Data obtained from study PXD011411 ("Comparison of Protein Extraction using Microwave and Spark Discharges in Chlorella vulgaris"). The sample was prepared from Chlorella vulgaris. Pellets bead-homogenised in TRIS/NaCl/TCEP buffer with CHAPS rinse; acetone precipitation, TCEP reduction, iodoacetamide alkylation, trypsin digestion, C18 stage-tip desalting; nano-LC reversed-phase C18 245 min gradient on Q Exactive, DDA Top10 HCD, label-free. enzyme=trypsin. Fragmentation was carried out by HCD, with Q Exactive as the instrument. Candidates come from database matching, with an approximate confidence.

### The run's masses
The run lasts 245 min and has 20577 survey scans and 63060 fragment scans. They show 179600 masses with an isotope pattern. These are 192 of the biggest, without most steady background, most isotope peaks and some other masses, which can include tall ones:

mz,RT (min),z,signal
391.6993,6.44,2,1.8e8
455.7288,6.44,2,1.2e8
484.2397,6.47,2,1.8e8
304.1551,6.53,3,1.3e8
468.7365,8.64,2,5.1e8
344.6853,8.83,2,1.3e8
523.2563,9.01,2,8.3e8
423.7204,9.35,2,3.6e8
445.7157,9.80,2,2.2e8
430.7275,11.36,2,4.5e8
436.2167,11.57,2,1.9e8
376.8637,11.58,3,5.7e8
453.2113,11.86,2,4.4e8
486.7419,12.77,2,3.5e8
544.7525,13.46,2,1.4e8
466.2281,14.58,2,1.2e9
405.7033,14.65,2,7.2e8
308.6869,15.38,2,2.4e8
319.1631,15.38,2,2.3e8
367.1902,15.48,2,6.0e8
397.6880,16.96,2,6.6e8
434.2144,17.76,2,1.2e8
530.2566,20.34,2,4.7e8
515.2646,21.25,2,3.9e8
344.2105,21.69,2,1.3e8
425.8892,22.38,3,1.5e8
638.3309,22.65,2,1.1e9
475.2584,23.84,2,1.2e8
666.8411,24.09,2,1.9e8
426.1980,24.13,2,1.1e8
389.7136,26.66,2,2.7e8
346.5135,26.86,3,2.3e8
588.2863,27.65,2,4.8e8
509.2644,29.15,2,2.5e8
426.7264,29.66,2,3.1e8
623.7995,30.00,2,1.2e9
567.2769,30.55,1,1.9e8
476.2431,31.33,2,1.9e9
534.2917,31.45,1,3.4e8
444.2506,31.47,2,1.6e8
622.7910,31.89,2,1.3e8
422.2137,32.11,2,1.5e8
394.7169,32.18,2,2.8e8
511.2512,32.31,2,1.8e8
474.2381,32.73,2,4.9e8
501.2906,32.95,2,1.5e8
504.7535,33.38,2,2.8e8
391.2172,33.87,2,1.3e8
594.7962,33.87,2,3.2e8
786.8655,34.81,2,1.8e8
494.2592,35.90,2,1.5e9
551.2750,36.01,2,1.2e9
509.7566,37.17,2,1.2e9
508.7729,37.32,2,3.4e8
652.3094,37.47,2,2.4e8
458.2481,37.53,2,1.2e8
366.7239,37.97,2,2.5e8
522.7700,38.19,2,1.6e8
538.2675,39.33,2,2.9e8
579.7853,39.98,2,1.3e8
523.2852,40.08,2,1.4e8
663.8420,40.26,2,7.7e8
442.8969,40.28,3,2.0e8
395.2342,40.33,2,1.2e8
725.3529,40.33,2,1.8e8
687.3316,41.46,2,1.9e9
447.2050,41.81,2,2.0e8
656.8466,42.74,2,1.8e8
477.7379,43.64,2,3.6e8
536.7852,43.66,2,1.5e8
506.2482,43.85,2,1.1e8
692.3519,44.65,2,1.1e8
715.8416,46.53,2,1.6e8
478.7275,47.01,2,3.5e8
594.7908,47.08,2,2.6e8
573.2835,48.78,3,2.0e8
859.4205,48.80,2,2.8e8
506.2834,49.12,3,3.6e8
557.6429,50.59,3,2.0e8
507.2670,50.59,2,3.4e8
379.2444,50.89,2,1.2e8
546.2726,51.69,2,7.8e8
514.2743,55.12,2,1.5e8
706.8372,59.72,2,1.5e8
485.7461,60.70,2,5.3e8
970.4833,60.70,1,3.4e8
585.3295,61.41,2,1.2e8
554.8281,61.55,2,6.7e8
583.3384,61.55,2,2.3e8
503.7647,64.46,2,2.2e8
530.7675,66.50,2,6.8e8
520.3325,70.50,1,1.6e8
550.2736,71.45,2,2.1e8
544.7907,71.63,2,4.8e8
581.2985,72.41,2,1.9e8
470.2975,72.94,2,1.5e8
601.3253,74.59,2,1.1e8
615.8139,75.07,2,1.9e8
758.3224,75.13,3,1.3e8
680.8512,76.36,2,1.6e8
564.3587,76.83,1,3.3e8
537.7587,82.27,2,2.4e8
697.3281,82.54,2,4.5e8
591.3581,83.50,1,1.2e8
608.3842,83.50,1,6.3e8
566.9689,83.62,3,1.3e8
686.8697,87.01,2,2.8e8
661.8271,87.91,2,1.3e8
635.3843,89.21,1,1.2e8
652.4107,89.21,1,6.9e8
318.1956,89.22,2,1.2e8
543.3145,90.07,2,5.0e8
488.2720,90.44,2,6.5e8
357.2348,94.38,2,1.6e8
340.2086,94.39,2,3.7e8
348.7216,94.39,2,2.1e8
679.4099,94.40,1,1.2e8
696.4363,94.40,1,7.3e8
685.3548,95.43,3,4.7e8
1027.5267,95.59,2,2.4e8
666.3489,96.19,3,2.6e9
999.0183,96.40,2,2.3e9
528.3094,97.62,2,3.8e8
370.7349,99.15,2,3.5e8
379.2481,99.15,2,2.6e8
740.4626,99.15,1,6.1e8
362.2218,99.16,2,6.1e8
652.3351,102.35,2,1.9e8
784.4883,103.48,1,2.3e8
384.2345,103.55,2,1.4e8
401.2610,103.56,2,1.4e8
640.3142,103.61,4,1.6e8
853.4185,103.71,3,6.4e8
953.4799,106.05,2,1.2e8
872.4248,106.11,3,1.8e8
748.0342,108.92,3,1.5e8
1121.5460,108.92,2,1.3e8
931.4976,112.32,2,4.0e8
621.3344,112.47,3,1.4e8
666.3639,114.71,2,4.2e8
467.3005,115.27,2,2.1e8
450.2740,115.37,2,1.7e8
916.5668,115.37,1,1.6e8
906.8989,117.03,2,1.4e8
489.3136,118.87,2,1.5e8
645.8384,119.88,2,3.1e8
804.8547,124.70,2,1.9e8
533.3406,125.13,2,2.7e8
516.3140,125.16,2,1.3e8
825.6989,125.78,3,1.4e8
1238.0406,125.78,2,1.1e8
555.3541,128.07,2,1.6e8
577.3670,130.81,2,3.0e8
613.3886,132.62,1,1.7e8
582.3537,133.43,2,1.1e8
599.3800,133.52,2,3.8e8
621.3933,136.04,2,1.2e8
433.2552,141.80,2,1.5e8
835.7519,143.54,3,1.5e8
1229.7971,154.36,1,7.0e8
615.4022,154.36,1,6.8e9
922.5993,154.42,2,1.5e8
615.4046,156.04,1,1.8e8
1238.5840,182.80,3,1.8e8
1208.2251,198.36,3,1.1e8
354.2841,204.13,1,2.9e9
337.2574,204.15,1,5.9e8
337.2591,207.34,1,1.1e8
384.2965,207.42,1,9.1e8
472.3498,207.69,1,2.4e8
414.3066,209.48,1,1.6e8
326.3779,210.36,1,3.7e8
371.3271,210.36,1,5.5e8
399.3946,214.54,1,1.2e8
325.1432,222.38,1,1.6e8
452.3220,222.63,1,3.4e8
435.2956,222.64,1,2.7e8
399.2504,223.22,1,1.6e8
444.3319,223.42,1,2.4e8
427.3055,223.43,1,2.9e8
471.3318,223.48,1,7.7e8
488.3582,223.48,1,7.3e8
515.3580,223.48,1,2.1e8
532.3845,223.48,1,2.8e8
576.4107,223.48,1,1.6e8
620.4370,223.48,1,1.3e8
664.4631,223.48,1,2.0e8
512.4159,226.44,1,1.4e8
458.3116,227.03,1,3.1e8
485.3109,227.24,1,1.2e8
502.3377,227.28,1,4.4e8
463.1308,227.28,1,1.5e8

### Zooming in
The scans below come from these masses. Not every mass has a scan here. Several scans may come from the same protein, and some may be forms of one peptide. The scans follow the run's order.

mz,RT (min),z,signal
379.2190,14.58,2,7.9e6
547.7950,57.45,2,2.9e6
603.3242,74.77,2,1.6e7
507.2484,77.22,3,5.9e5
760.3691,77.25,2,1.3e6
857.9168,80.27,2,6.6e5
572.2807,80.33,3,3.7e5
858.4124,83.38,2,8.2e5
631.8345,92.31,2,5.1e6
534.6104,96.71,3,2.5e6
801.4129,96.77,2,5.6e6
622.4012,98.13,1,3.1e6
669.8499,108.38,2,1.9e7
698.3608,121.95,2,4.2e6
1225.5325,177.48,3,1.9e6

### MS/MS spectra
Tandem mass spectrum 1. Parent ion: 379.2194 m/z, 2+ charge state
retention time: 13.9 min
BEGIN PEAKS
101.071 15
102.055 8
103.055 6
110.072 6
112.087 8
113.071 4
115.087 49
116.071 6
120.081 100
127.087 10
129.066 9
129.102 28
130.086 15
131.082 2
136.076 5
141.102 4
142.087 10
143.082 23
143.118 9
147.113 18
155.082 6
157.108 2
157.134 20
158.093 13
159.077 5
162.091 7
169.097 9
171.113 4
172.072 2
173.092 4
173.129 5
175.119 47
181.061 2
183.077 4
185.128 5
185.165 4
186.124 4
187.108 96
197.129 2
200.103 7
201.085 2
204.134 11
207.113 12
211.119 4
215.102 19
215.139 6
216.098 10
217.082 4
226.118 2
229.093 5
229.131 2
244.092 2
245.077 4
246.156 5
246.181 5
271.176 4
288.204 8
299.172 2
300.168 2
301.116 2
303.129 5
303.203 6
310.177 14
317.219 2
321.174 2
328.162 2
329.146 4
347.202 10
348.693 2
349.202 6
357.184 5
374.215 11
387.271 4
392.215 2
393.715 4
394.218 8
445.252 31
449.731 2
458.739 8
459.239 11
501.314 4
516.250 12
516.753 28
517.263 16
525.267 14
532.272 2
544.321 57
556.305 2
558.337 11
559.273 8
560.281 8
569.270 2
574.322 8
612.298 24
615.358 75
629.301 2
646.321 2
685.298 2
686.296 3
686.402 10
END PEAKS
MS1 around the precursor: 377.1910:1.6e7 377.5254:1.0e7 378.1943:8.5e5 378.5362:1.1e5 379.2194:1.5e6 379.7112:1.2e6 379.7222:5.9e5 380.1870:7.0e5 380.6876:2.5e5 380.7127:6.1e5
Ranked matches:
1) AAGGNVLR [almost certain]
Protein: lactoylglutathione lyase (D9Q98_003052, A0A9D4TVW1)
Assignments: 112.087 -> R-17 immonium; 115.087 -> a2; 143.082 -> b2; 157.108 -> y1-18; 158.093 -> y1-17; 175.119 -> y1; 200.103 -> b3; 229.093 -> int GGN; 271.176 -> y2-17; 288.204 -> y2; 328.162 -> int GGNV; 387.271 -> y3; 501.314 -> y4; 558.337 -> y5; 615.358 -> y6; 686.402 -> y7

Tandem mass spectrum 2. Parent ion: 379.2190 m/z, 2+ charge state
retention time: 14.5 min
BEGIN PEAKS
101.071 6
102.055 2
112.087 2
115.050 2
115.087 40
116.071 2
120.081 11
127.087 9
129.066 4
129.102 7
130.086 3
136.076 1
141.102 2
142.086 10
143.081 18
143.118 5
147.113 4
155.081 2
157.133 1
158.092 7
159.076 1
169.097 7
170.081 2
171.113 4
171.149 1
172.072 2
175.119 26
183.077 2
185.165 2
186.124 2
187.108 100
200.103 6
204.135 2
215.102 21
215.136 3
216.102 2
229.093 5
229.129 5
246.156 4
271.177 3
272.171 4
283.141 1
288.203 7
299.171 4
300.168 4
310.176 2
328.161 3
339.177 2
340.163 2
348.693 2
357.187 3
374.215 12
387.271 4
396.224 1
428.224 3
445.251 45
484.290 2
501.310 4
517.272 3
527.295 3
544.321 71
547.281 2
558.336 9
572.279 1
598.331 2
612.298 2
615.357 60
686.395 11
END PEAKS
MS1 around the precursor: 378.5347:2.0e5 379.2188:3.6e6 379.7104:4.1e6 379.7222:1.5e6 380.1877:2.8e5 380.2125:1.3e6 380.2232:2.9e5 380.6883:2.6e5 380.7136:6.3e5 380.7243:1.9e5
Same precursor as scan 1. Shared peaks include scan 1's b3, y1, y2, y3, y4, y5, y6 and y7.
Ranked matches:
1) AAGGNVLR [almost certain]
Protein: lactoylglutathione lyase (D9Q98_003052, A0A9D4TVW1)
Assignments: 112.087 -> R-17 immonium; 115.087 -> a2; 143.081 -> b2; 158.092 -> y1-17; 175.119 -> y1; 200.103 -> b3; 229.093 -> int GGN; 271.177 -> y2-17; 288.203 -> y2; 328.161 -> int GGNV; 387.271 -> y3; 484.290 -> y4-17; 501.310 -> y4; 558.336 -> y5; 598.331 -> y6-17; 615.357 -> y6; 686.395 -> y7

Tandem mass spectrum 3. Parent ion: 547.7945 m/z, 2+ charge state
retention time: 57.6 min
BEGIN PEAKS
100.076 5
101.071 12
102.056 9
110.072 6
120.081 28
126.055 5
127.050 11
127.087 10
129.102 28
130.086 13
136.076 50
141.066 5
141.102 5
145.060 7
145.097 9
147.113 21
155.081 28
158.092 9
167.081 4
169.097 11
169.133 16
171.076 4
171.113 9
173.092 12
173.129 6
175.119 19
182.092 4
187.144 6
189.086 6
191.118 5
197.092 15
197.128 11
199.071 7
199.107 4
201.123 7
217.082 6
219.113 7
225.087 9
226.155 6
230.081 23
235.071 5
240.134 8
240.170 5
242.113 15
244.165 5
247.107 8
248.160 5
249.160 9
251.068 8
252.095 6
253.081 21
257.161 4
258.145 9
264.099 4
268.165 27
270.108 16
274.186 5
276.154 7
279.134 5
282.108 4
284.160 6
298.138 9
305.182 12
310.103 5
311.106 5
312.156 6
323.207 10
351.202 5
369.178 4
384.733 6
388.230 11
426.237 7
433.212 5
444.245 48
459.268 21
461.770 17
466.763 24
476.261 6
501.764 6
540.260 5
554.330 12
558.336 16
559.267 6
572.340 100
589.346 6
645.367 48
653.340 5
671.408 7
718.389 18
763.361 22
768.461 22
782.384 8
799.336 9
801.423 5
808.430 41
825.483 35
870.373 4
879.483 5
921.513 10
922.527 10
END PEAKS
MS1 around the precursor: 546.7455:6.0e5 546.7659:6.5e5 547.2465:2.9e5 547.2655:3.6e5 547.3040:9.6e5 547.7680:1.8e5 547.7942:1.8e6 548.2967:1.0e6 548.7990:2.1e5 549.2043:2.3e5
Ranked matches:
1) (+57.02)-DPGPVPGIGTK [about even]
2) D(+57.02)PGPVPGIGTK [less likely]
Localization is not certain.
Protein: lactoylglutathione lyase (D9Q98_003052, A0A9D4TVW1)
Assignments for the first candidate: 129.102 -> y1-18; 130.086 -> y1-17; 145.060 -> a1; 147.113 -> y1; 242.113 -> a2; 248.160 -> y2; 252.095 -> b2-18; 268.165 -> int PGI; 270.108 -> b2; 305.182 -> y3; 351.202 -> int PGPV; 384.733 -> y8^2; 426.237 -> int PGIGT; 461.770 -> y10^2; 554.330 -> y6-18; 572.340 -> y6; 671.408 -> y7; 768.461 -> y8; 825.483 -> y9; 922.527 -> y10

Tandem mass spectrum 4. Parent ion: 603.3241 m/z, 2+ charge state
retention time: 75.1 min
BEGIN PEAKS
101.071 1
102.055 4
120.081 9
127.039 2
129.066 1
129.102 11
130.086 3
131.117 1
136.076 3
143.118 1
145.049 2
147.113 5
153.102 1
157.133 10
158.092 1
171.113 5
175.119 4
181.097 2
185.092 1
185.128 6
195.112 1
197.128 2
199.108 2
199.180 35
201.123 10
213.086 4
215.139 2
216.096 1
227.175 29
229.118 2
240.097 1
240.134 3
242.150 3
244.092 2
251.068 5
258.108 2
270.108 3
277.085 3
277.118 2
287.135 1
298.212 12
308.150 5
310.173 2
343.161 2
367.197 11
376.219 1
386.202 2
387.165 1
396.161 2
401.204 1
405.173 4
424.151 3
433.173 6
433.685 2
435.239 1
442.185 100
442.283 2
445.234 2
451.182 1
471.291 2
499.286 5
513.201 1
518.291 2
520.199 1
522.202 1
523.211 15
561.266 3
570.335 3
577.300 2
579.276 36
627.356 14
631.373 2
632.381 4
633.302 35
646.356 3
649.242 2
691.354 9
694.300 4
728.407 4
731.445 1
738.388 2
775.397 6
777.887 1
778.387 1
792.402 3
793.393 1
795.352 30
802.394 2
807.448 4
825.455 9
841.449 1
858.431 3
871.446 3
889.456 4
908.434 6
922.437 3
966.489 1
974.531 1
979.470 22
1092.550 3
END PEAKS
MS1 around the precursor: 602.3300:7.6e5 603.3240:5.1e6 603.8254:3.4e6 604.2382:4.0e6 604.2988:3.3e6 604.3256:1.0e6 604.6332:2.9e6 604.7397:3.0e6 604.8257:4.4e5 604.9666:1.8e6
Ranked matches:
1) ILAITDPDGYK [almost certain]
Protein: lactoylglutathione lyase (D9Q98_003052, A0A9D4TVW1)
Assignments: 129.102 -> y1-18; 130.086 -> y1-17; 136.076 -> Y immonium; 147.113 -> y1; 199.180 -> a2; 227.175 -> b2; 270.108 -> int PDG; 298.212 -> b3; 310.173 -> y2; 367.197 -> y3; 401.204 -> int AITD; 433.173 -> int PDGY; 561.266 -> y5-18; 579.276 -> y5; 694.300 -> y6; 795.352 -> y7; 908.434 -> y8; 979.470 -> y9; 1092.550 -> y10
Another precursor seems to contribute: KEQIFEM(+15.99)PTGGAAIM(+15.99)R [z=3] - 175.119 -> y1; 386.202 -> b3; 435.239 -> y3; 499.286 -> b4; 646.356 -> b5; 691.354 -> y7; 775.397 -> b6; 792.402 -> y8; 889.456 -> y9; 922.437 -> b7

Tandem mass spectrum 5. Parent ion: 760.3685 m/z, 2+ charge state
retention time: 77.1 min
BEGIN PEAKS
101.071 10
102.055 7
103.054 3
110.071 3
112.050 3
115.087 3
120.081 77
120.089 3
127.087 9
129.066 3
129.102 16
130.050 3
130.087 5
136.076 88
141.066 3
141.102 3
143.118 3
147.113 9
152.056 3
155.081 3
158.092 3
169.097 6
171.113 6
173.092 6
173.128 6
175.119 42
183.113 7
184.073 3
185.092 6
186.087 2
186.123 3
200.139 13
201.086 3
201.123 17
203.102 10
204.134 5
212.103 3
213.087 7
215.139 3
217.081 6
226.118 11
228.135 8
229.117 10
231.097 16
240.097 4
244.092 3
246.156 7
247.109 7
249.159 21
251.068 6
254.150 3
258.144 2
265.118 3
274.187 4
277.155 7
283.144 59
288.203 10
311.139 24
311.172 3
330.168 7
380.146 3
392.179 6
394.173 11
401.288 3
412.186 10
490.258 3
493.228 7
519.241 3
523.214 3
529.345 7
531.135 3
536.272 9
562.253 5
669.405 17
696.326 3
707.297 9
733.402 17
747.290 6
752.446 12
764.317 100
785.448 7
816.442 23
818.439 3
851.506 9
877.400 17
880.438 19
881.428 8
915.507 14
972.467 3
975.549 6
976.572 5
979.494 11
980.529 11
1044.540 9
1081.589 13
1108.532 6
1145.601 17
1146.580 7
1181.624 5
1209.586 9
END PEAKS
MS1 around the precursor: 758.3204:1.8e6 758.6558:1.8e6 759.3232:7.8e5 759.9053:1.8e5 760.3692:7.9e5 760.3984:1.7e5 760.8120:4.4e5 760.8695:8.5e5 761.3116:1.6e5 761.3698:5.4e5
Ranked matches:
1) FYTEVM(+15.99)GM(+15.99)QLIR [almost certain]
Protein: lactoylglutathione lyase (D9Q98_003052, A0A9D4TVW1)
Assignments: 101.071 -> Q immonium; 102.055 -> E immonium; 120.081 -> F immonium; 136.076 -> Y immonium; 158.092 -> y1-17; 175.119 -> y1; 283.144 -> a2; 288.203 -> y2; 311.139 -> b2; 330.168 -> int TEV; 394.173 -> b3-18; 401.288 -> y3; 412.186 -> b3; 490.258 -> y8^2; 493.228 -> int YTEV; 523.214 -> b4-18; 529.345 -> y4; 669.405 -> y6-64; 733.402 -> y6; 816.442 -> y7-64; 880.438 -> y7; 915.507 -> y8-64; 1145.601 -> y10-64; 1209.586 -> y10

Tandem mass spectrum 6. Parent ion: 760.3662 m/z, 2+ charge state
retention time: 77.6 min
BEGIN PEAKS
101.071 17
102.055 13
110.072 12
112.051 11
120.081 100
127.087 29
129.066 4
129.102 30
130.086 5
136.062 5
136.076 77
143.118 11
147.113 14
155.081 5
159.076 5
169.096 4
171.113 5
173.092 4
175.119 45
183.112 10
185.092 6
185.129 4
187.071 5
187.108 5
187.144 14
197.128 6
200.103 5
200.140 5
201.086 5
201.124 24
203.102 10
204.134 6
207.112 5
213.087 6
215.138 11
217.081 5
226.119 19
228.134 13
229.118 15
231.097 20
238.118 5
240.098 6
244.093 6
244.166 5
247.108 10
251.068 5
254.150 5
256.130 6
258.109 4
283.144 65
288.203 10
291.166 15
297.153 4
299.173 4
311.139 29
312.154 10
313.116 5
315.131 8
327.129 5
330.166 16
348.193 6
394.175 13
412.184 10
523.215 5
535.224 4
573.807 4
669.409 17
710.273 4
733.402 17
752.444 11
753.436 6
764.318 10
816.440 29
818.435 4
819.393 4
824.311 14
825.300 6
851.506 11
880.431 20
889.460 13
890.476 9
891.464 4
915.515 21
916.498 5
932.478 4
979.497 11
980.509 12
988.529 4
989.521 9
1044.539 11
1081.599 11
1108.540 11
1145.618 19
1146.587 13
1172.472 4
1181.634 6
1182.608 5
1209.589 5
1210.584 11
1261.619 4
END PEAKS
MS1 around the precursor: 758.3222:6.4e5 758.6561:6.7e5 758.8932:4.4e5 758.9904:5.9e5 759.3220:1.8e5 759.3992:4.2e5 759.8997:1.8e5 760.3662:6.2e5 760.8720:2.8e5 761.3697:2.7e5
The same precursor as scan 5. The peaks in common include scan 5's b2, b3, y1, y2, y6, y7 and y10.
Ranked matches:
1) FYTEVM(+15.99)GM(+15.99)QLIR [almost certain]
Protein: lactoylglutathione lyase (D9Q98_003052, A0A9D4TVW1)
Assignments: 101.071 -> Q immonium; 102.055 -> E immonium; 120.081 -> F immonium; 136.076 -> Y immonium; 175.119 -> y1; 283.144 -> a2; 288.203 -> y2; 311.139 -> b2; 312.154 -> int TEV-18; 330.166 -> int TEV; 394.175 -> b3-18; 412.184 -> b3; 523.215 -> b4-18; 733.402 -> y6; 816.440 -> y7-64; 880.431 -> y7; 979.497 -> y8; 980.509 -> y8 isotope; 1044.539 -> y9-64; 1108.540 -> y9; 1209.589 -> y10

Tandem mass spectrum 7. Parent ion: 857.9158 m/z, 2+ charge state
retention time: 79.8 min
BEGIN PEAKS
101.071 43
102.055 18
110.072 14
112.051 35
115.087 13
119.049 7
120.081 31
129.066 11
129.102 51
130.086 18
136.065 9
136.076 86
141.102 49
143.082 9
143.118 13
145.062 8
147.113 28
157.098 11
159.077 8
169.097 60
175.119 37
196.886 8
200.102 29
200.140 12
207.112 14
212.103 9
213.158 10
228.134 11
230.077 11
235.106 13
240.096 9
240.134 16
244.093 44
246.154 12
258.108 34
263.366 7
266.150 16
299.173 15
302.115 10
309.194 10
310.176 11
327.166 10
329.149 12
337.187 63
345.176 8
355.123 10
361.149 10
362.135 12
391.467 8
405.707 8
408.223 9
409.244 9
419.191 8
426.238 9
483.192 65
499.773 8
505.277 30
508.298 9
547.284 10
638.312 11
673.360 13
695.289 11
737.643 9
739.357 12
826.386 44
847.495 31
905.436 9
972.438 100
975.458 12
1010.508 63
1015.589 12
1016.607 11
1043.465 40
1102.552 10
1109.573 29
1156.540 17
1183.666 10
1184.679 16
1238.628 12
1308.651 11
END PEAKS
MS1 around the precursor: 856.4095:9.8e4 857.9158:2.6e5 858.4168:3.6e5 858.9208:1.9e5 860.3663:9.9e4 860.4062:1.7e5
Ranked matches:
1) GDAYAQVAISTNDVYK [almost certain]
Protein: lactoylglutathione lyase (D9Q98_003052, A0A9D4TVW1)
Assignments: 101.071 -> Q immonium; 129.102 -> y1-18; 130.086 -> y1-17; 136.076 -> Y immonium; 145.062 -> a2; 147.113 -> y1; 244.093 -> b3; 310.176 -> y2; 409.244 -> y3; 638.312 -> y5; 739.357 -> y6; 826.386 -> y7; 1010.508 -> y9; 1109.573 -> y10

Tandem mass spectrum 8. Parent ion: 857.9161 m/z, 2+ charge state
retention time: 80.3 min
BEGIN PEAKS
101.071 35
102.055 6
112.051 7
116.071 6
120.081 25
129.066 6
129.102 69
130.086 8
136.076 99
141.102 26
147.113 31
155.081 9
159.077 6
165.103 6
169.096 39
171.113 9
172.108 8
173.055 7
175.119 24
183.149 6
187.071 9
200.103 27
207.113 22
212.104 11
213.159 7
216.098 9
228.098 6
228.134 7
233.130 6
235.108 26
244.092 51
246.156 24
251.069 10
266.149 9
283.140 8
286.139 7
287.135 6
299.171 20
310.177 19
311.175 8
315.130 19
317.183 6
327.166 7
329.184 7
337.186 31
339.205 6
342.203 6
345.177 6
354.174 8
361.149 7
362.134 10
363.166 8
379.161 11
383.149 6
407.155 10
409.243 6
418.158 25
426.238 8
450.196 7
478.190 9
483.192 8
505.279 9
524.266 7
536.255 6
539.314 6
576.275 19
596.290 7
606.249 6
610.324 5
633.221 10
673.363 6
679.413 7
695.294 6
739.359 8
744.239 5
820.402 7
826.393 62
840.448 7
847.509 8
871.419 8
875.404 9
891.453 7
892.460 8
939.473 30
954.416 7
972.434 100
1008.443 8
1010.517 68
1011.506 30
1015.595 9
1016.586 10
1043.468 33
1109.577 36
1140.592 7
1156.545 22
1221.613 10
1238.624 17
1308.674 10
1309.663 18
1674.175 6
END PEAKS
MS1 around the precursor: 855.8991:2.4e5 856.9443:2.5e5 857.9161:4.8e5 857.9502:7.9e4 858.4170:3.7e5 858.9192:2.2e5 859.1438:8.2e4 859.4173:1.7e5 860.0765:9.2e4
Same precursor as scan 7. The peaks in common include scan 7's b3, y1, y2, y3, y6, y7, y9 and y10.
Ranked matches:
1) GDAYAQVAISTNDVYK [almost certain]
Protein: lactoylglutathione lyase (D9Q98_003052, A0A9D4TVW1)
Assignments: 101.071 -> Q immonium; 129.102 -> y1-18; 130.086 -> y1-17; 136.076 -> Y immonium; 147.113 -> y1; 173.055 -> b2; 216.098 -> a3; 244.092 -> b3; 299.171 -> int AQV; 310.177 -> y2; 363.166 -> int YAQ; 379.161 -> a4; 407.155 -> b4; 409.243 -> y3; 418.158 -> int STND; 450.196 -> a5; 478.190 -> b5; 524.266 -> y4; 606.249 -> b6; 610.324 -> y11-18^2; 739.359 -> y6; 820.402 -> y15-18^2; 826.393 -> y7; 939.473 -> y8; 1010.517 -> y9; 1109.577 -> y10; 1308.674 -> y12

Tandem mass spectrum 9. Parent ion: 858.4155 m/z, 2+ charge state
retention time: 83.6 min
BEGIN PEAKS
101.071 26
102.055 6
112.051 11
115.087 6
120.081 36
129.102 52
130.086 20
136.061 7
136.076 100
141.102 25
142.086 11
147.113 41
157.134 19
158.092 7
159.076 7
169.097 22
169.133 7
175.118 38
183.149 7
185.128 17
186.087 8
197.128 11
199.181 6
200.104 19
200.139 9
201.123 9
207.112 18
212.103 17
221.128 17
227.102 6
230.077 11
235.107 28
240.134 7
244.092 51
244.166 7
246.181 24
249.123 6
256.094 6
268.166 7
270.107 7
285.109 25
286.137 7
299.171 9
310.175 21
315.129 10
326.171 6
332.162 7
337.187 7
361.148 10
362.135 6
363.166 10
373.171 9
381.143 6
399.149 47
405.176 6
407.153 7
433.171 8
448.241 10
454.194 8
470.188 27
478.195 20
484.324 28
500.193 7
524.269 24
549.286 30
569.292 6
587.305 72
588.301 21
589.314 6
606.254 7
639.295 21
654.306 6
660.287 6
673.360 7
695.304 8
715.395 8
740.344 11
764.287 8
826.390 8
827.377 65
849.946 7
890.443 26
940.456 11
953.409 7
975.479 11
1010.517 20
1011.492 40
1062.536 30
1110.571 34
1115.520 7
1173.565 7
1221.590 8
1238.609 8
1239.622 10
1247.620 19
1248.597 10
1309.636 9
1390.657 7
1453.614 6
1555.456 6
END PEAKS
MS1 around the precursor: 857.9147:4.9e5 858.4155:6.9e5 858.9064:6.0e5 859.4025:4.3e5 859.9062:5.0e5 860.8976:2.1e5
Relative to scan 8, this peptide measures about 1.00 Da heavier. Shared peaks include scan 8's b3, b4, b5, b6, y1, y2 and y4. Shifted by that mass: that scan's y6 to 740.344, y7 to 827.377, y8 to 940.456, y10 to 1110.571.
Ranked matches:
1) GDAYAQVAISTN(+0.98)DVYK [highly likely]
Protein: lactoylglutathione lyase (D9Q98_003052, A0A9D4TVW1)
Assignments: 101.071 -> Q immonium; 129.102 -> y1-18; 130.086 -> y1-17; 136.076 -> Y immonium; 147.113 -> y1; 244.092 -> b3; 299.171 -> int AQV; 310.175 -> y2; 363.166 -> int YAQ; 407.153 -> b4; 478.195 -> b5; 524.269 -> y4; 606.254 -> b6; 639.295 -> y5; 740.344 -> y6; 827.377 -> y7; 940.456 -> y8; 1011.492 -> y9; 1110.571 -> y10; 1221.590 -> y11-17; 1238.609 -> y11; 1239.622 -> y11 isotope

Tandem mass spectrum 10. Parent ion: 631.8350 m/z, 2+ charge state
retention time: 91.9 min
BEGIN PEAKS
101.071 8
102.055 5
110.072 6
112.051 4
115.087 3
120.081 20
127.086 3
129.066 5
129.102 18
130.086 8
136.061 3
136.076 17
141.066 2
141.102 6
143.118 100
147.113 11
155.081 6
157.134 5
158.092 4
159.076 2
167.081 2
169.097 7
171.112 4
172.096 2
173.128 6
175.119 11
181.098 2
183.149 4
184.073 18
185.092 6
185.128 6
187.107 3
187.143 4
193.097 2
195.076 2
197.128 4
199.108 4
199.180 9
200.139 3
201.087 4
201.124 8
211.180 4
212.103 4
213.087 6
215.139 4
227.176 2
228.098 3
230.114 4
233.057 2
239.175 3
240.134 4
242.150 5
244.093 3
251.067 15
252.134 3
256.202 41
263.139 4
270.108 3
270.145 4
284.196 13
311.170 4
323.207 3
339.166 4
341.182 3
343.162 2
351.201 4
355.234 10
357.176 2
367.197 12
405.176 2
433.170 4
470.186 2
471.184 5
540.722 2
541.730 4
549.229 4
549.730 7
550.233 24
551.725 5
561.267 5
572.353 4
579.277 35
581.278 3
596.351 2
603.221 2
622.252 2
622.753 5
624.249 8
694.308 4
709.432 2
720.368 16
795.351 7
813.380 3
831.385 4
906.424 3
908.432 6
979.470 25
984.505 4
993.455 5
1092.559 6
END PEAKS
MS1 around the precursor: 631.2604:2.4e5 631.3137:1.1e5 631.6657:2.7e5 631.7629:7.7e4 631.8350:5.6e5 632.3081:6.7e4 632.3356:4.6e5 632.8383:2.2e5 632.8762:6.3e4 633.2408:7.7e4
Relative to scan 4, the neutral mass is about 57.02 Da heavier. The peaks in common include scan 4's y1, y3, y5, y6, y7, y8, y9 and y10. Shifted by that mass: that scan's b2 to 284.196, b3 to 355.234.
Ranked matches:
1) (+57.02)-ILAITDPDGYK [highly likely]
Protein: lactoylglutathione lyase (D9Q98_003052, A0A9D4TVW1)
Assignments: 129.102 -> y1-18; 130.086 -> y1-17; 136.076 -> Y immonium; 143.118 -> a1; 147.113 -> y1; 157.134 -> int LA-28; 171.112 -> b1; 185.092 -> int DP-28; 185.128 -> int LA; 187.143 -> int IT-28; 197.128 -> int IT-18; 213.087 -> int DP; 215.139 -> int IT; 256.202 -> a2; 270.108 -> int PDG; 284.196 -> b2; 355.234 -> b3; 367.197 -> y3; 433.170 -> int PDGY; 561.267 -> y5-18; 579.277 -> y5; 694.308 -> y6; 795.351 -> y7; 908.432 -> y8; 979.470 -> y9; 1092.559 -> y10

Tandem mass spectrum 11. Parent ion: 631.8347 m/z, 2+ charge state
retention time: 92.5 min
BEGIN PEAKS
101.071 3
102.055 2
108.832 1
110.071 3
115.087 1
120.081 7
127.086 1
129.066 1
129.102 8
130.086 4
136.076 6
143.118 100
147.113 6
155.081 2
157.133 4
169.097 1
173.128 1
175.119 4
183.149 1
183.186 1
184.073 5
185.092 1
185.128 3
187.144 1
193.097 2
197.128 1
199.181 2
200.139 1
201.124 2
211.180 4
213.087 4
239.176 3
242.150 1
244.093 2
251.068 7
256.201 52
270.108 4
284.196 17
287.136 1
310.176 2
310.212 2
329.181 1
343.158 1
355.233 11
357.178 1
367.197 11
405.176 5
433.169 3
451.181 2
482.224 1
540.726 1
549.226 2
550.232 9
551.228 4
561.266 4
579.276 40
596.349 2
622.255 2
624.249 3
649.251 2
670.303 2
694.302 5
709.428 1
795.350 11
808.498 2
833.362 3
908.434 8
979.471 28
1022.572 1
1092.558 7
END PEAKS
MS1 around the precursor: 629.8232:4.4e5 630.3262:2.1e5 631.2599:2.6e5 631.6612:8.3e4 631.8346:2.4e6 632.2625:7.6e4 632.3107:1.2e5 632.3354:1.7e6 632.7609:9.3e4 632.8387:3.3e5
Same precursor as scan 10. The peaks in common include scan 10's y1, y3, y5, y6, y7, y8, y9 and y10.
Ranked matches:
1) (+57.02)-ILAITDPDGYK [highly likely]
Protein: lactoylglutathione lyase (D9Q98_003052, A0A9D4TVW1)
Assignments: 129.102 -> y1-18; 130.086 -> y1-17; 136.076 -> Y immonium; 143.118 -> a1; 147.113 -> y1; 157.133 -> int LA-28; 185.092 -> int DP-28; 185.128 -> int LA; 213.087 -> int DP; 256.201 -> a2; 270.108 -> int PDG; 284.196 -> b2; 310.176 -> y2; 355.233 -> b3; 367.197 -> y3; 433.169 -> int PDGY; 482.224 -> y4; 561.266 -> y5-18; 579.276 -> y5; 694.302 -> y6; 795.350 -> y7; 908.434 -> y8; 979.471 -> y9; 1092.558 -> y10

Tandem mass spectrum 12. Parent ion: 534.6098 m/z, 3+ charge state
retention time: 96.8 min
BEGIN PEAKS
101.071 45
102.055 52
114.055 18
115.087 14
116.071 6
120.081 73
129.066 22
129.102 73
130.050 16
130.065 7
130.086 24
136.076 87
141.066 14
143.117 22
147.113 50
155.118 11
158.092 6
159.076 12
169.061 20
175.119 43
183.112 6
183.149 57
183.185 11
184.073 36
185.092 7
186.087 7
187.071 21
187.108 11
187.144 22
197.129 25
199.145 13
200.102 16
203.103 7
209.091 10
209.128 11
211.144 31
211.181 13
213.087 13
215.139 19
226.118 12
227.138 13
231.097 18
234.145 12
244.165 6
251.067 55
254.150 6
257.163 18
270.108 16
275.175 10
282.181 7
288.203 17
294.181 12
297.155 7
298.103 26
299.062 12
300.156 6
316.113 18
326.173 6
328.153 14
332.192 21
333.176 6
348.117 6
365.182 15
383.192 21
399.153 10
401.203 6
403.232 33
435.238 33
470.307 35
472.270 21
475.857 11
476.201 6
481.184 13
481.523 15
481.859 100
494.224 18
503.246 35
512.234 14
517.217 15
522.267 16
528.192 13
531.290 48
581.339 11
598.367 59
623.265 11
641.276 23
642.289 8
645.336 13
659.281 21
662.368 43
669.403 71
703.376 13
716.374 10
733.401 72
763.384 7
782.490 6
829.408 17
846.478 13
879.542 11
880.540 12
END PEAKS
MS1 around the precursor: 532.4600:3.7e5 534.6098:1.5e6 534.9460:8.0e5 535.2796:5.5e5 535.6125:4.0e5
Ranked matches:
1) EGEITEPLAQVM(+15.99)LR [almost certain]
Protein: lactoylglutathione lyase (D9Q98_003052, A0A9D4TVW1)
Assignments: 101.071 -> Q immonium; 102.055 -> a1; 158.092 -> y1-17; 159.076 -> a2; 169.061 -> b2-18; 175.119 -> y1; 187.071 -> b2; 282.181 -> int PLA; 288.203 -> y2; 298.103 -> b3-18; 300.156 -> int GEI; 316.113 -> b3; 401.203 -> int GEIT; 435.238 -> y3; 470.307 -> y4-64; 472.270 -> y8^2; 512.234 -> b5-18; 598.367 -> y5-64; 641.276 -> b6-18; 645.336 -> y5-17; 659.281 -> b6; 662.368 -> y5; 669.403 -> y6-64; 716.374 -> y6-17; 733.401 -> y6; 782.490 -> y7-64; 846.478 -> y7; 879.542 -> y8-64; 880.540 -> y8-64 isotope

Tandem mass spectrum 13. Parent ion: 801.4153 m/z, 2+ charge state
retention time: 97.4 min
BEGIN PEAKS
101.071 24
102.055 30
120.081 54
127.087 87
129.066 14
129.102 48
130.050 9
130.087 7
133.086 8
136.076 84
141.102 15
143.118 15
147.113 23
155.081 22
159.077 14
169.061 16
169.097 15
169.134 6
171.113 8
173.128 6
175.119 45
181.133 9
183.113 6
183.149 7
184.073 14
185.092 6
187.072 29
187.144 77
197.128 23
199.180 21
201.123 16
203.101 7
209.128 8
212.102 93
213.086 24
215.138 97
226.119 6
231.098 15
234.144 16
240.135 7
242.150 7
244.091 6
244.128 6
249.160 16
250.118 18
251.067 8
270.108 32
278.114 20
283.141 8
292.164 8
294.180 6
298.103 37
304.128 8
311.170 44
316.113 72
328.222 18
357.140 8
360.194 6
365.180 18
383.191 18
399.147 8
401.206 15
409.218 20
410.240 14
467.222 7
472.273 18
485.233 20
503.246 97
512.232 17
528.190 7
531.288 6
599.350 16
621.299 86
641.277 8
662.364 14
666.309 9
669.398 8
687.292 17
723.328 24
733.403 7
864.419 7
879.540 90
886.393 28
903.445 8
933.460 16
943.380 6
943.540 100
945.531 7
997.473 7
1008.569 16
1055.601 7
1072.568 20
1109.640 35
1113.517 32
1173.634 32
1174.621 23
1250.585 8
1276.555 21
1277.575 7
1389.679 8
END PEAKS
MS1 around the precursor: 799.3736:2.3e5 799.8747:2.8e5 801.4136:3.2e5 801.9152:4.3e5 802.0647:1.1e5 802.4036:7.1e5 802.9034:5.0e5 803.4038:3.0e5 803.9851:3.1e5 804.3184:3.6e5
Same neutral mass as scan 12, at another charge. Recurring here: scan 12's b2, b3, y1, y5, y6 and y8^2.
Ranked matches:
1) EGEITEPLAQVM(+15.99)LR [almost certain]
Protein: lactoylglutathione lyase (D9Q98_003052, A0A9D4TVW1)
Assignments: 101.071 -> Q immonium; 102.055 -> a1; 159.077 -> a2; 169.061 -> b2-18; 175.119 -> y1; 187.072 -> b2; 298.103 -> b3-18; 316.113 -> b3; 472.273 -> y8^2; 512.232 -> b5-18; 641.277 -> b6-18; 662.364 -> y5; 733.403 -> y6; 879.540 -> y8-64; 943.540 -> y8; 1173.634 -> y10

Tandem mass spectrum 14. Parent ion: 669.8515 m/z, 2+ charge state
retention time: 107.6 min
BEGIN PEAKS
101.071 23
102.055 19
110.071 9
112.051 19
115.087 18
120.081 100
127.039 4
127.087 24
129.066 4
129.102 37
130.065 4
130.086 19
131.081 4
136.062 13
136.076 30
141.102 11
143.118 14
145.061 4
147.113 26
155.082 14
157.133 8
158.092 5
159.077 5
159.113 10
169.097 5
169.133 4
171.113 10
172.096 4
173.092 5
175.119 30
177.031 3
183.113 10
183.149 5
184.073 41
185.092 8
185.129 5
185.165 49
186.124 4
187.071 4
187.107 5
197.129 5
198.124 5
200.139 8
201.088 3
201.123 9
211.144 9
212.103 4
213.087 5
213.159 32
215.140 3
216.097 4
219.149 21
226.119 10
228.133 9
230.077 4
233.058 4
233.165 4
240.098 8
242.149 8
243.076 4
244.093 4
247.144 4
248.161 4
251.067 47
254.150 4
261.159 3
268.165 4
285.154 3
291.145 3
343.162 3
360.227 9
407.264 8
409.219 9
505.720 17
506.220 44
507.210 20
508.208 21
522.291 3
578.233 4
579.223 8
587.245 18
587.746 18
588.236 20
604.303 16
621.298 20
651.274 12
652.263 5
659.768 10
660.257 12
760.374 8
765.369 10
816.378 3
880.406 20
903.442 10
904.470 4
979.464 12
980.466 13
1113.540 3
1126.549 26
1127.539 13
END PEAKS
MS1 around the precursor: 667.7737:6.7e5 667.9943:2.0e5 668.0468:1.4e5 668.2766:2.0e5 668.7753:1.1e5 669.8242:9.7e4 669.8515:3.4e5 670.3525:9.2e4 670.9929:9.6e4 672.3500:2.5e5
Ranked matches:
1) IVFVDNEDFLK [almost certain]
Protein: lactoylglutathione lyase (D9Q98_003052, A0A9D4TVW1)
Assignments: 102.055 -> E immonium; 120.081 -> F immonium; 129.102 -> y1-18; 130.086 -> y1-17; 147.113 -> y1; 185.165 -> a2; 213.159 -> b2; 360.227 -> b3; 407.264 -> y3; 522.291 -> y4; 604.303 -> y10-18^2; 765.369 -> y6; 880.406 -> y7; 979.464 -> y8; 980.466 -> y8 isotope; 1126.549 -> y9

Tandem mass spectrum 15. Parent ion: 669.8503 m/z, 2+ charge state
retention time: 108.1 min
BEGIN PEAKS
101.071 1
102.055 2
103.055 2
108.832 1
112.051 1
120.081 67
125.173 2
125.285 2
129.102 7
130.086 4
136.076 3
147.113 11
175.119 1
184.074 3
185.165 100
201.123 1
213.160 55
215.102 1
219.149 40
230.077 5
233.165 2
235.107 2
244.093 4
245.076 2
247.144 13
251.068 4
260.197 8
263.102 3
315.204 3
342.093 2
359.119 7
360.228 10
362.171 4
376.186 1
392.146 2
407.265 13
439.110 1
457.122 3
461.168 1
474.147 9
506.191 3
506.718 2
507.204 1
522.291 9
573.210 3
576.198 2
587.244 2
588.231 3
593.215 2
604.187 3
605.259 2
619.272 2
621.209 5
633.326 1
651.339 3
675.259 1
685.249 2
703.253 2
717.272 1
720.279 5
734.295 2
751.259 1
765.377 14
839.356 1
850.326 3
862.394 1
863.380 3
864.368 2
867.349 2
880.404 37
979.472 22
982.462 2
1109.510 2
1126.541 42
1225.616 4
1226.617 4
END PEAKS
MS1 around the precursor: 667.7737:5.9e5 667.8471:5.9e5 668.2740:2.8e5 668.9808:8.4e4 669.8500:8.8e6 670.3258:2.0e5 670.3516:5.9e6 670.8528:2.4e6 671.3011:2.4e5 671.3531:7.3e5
The same precursor as scan 14. Shared peaks include scan 14's b3, y1, y3, y4, y6, y7, y8 and y9.
Ranked matches:
1) IVFVDNEDFLK [almost certain]
Protein: lactoylglutathione lyase (D9Q98_003052, A0A9D4TVW1)
Assignments: 102.055 -> E immonium; 120.081 -> F immonium; 129.102 -> y1-18; 130.086 -> y1-17; 147.113 -> y1; 185.165 -> a2; 213.160 -> b2; 215.102 -> int VD; 219.149 -> int VF-28; 230.077 -> int DN; 235.107 -> int DF-28; 244.093 -> int NE; 245.076 -> int ED; 247.144 -> int VF; 260.197 -> y2; 263.102 -> int DF; 359.119 -> int DNE; 360.228 -> b3; 362.171 -> int FVD; 376.186 -> int DFL; 392.146 -> int EDF; 407.265 -> y3; 474.147 -> int DNED; 506.191 -> int NEDF; 522.291 -> y4; 633.326 -> y5-18; 651.339 -> y5; 765.377 -> y6; 862.394 -> y7-18; 863.380 -> y7-17; 880.404 -> y7; 979.472 -> y8; 1109.510 -> y9-17; 1126.541 -> y9; 1225.616 -> y10; 1226.617 -> y10 isotope

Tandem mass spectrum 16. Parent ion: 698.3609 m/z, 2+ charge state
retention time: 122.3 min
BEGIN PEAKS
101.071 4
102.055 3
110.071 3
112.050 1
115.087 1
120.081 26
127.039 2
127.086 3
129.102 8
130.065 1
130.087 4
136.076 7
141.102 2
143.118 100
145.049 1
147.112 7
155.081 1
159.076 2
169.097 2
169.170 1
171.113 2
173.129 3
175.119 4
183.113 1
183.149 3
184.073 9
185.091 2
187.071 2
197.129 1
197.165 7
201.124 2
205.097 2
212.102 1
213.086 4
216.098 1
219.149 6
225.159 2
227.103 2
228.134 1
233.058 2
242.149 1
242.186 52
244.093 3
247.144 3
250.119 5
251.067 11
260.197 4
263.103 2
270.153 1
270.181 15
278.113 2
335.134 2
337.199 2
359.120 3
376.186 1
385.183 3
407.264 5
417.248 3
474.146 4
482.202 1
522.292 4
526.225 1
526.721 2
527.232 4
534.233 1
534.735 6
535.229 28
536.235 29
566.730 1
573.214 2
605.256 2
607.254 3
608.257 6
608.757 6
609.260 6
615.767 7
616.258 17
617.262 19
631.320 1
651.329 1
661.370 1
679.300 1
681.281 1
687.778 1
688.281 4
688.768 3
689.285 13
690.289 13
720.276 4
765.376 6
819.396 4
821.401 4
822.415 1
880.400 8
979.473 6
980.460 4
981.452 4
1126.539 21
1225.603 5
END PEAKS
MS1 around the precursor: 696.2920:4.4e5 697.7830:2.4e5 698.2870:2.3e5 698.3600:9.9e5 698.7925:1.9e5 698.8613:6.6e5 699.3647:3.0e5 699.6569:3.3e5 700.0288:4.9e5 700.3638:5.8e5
Against scan 14, this peptide measures about 57.02 Da heavier. Shared peaks include scan 14's y1, y3, y4, y6, y7, y8 and y9. Shifted by that mass: that scan's b2 to 270.181, b3 to 417.248.
Ranked matches:
1) (+57.02)-IVFVDNEDFLK [highly likely]
Protein: lactoylglutathione lyase (D9Q98_003052, A0A9D4TVW1)
Assignments: 102.055 -> E immonium; 120.081 -> F immonium; 129.102 -> y1-18; 130.087 -> y1-17; 143.118 -> a1; 147.112 -> y1; 171.113 -> b1; 216.098 -> int NE-28; 219.149 -> int VF-28; 242.186 -> a2; 244.093 -> int NE; 247.144 -> int VF; 260.197 -> y2; 263.103 -> int DF; 270.181 -> b2; 359.120 -> int DNE; 376.186 -> int DFL; 407.264 -> y3; 417.248 -> b3; 474.146 -> int DNED; 522.292 -> y4; 651.329 -> y5; 765.376 -> y6; 880.400 -> y7; 979.473 -> y8; 1126.539 -> y9; 1225.603 -> y10

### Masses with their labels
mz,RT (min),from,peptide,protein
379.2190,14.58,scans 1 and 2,AAGGNVLR,lactoylglutathione lyase (A0A9D4TVW1)
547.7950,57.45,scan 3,(+57.02)-DPGPVPGIGTK (site uncertain),lactoylglutathione lyase (A0A9D4TVW1)
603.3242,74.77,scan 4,ILAITDPDGYK,lactoylglutathione lyase (A0A9D4TVW1)
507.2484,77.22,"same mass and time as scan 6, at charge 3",FYTEVM(+15.99)GM(+15.99)QLIR,lactoylglutathione lyase (A0A9D4TVW1)
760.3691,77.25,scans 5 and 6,FYTEVM(+15.99)GM(+15.99)QLIR,lactoylglutathione lyase (A0A9D4TVW1)
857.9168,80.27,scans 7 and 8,GDAYAQVAISTNDVYK,lactoylglutathione lyase (A0A9D4TVW1)
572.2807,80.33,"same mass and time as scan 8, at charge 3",GDAYAQVAISTNDVYK,lactoylglutathione lyase (A0A9D4TVW1)
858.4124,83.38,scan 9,GDAYAQVAISTN(+0.98)DVYK,lactoylglutathione lyase (A0A9D4TVW1)
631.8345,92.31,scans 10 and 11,(+57.02)-ILAITDPDGYK,lactoylglutathione lyase (A0A9D4TVW1)
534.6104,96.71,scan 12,EGEITEPLAQVM(+15.99)LR,lactoylglutathione lyase (A0A9D4TVW1)
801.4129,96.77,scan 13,EGEITEPLAQVM(+15.99)LR,lactoylglutathione lyase (A0A9D4TVW1)
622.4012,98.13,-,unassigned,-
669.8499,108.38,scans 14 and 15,IVFVDNEDFLK,lactoylglutathione lyase (A0A9D4TVW1)
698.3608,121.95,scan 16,(+57.02)-IVFVDNEDFLK,lactoylglutathione lyase (A0A9D4TVW1)
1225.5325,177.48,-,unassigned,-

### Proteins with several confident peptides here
- Scans 1, 2, 3, 4, 5, 6, 7, 8, 9, 10, 11, 12, 13, 14, 15 and 16: 7 peptides of lactoylglutathione lyase (D9Q98_003052, A0A9D4TVW1). These scans cover residues 174-187, 197-208, 247-262 and 269-309 of its 315 residues.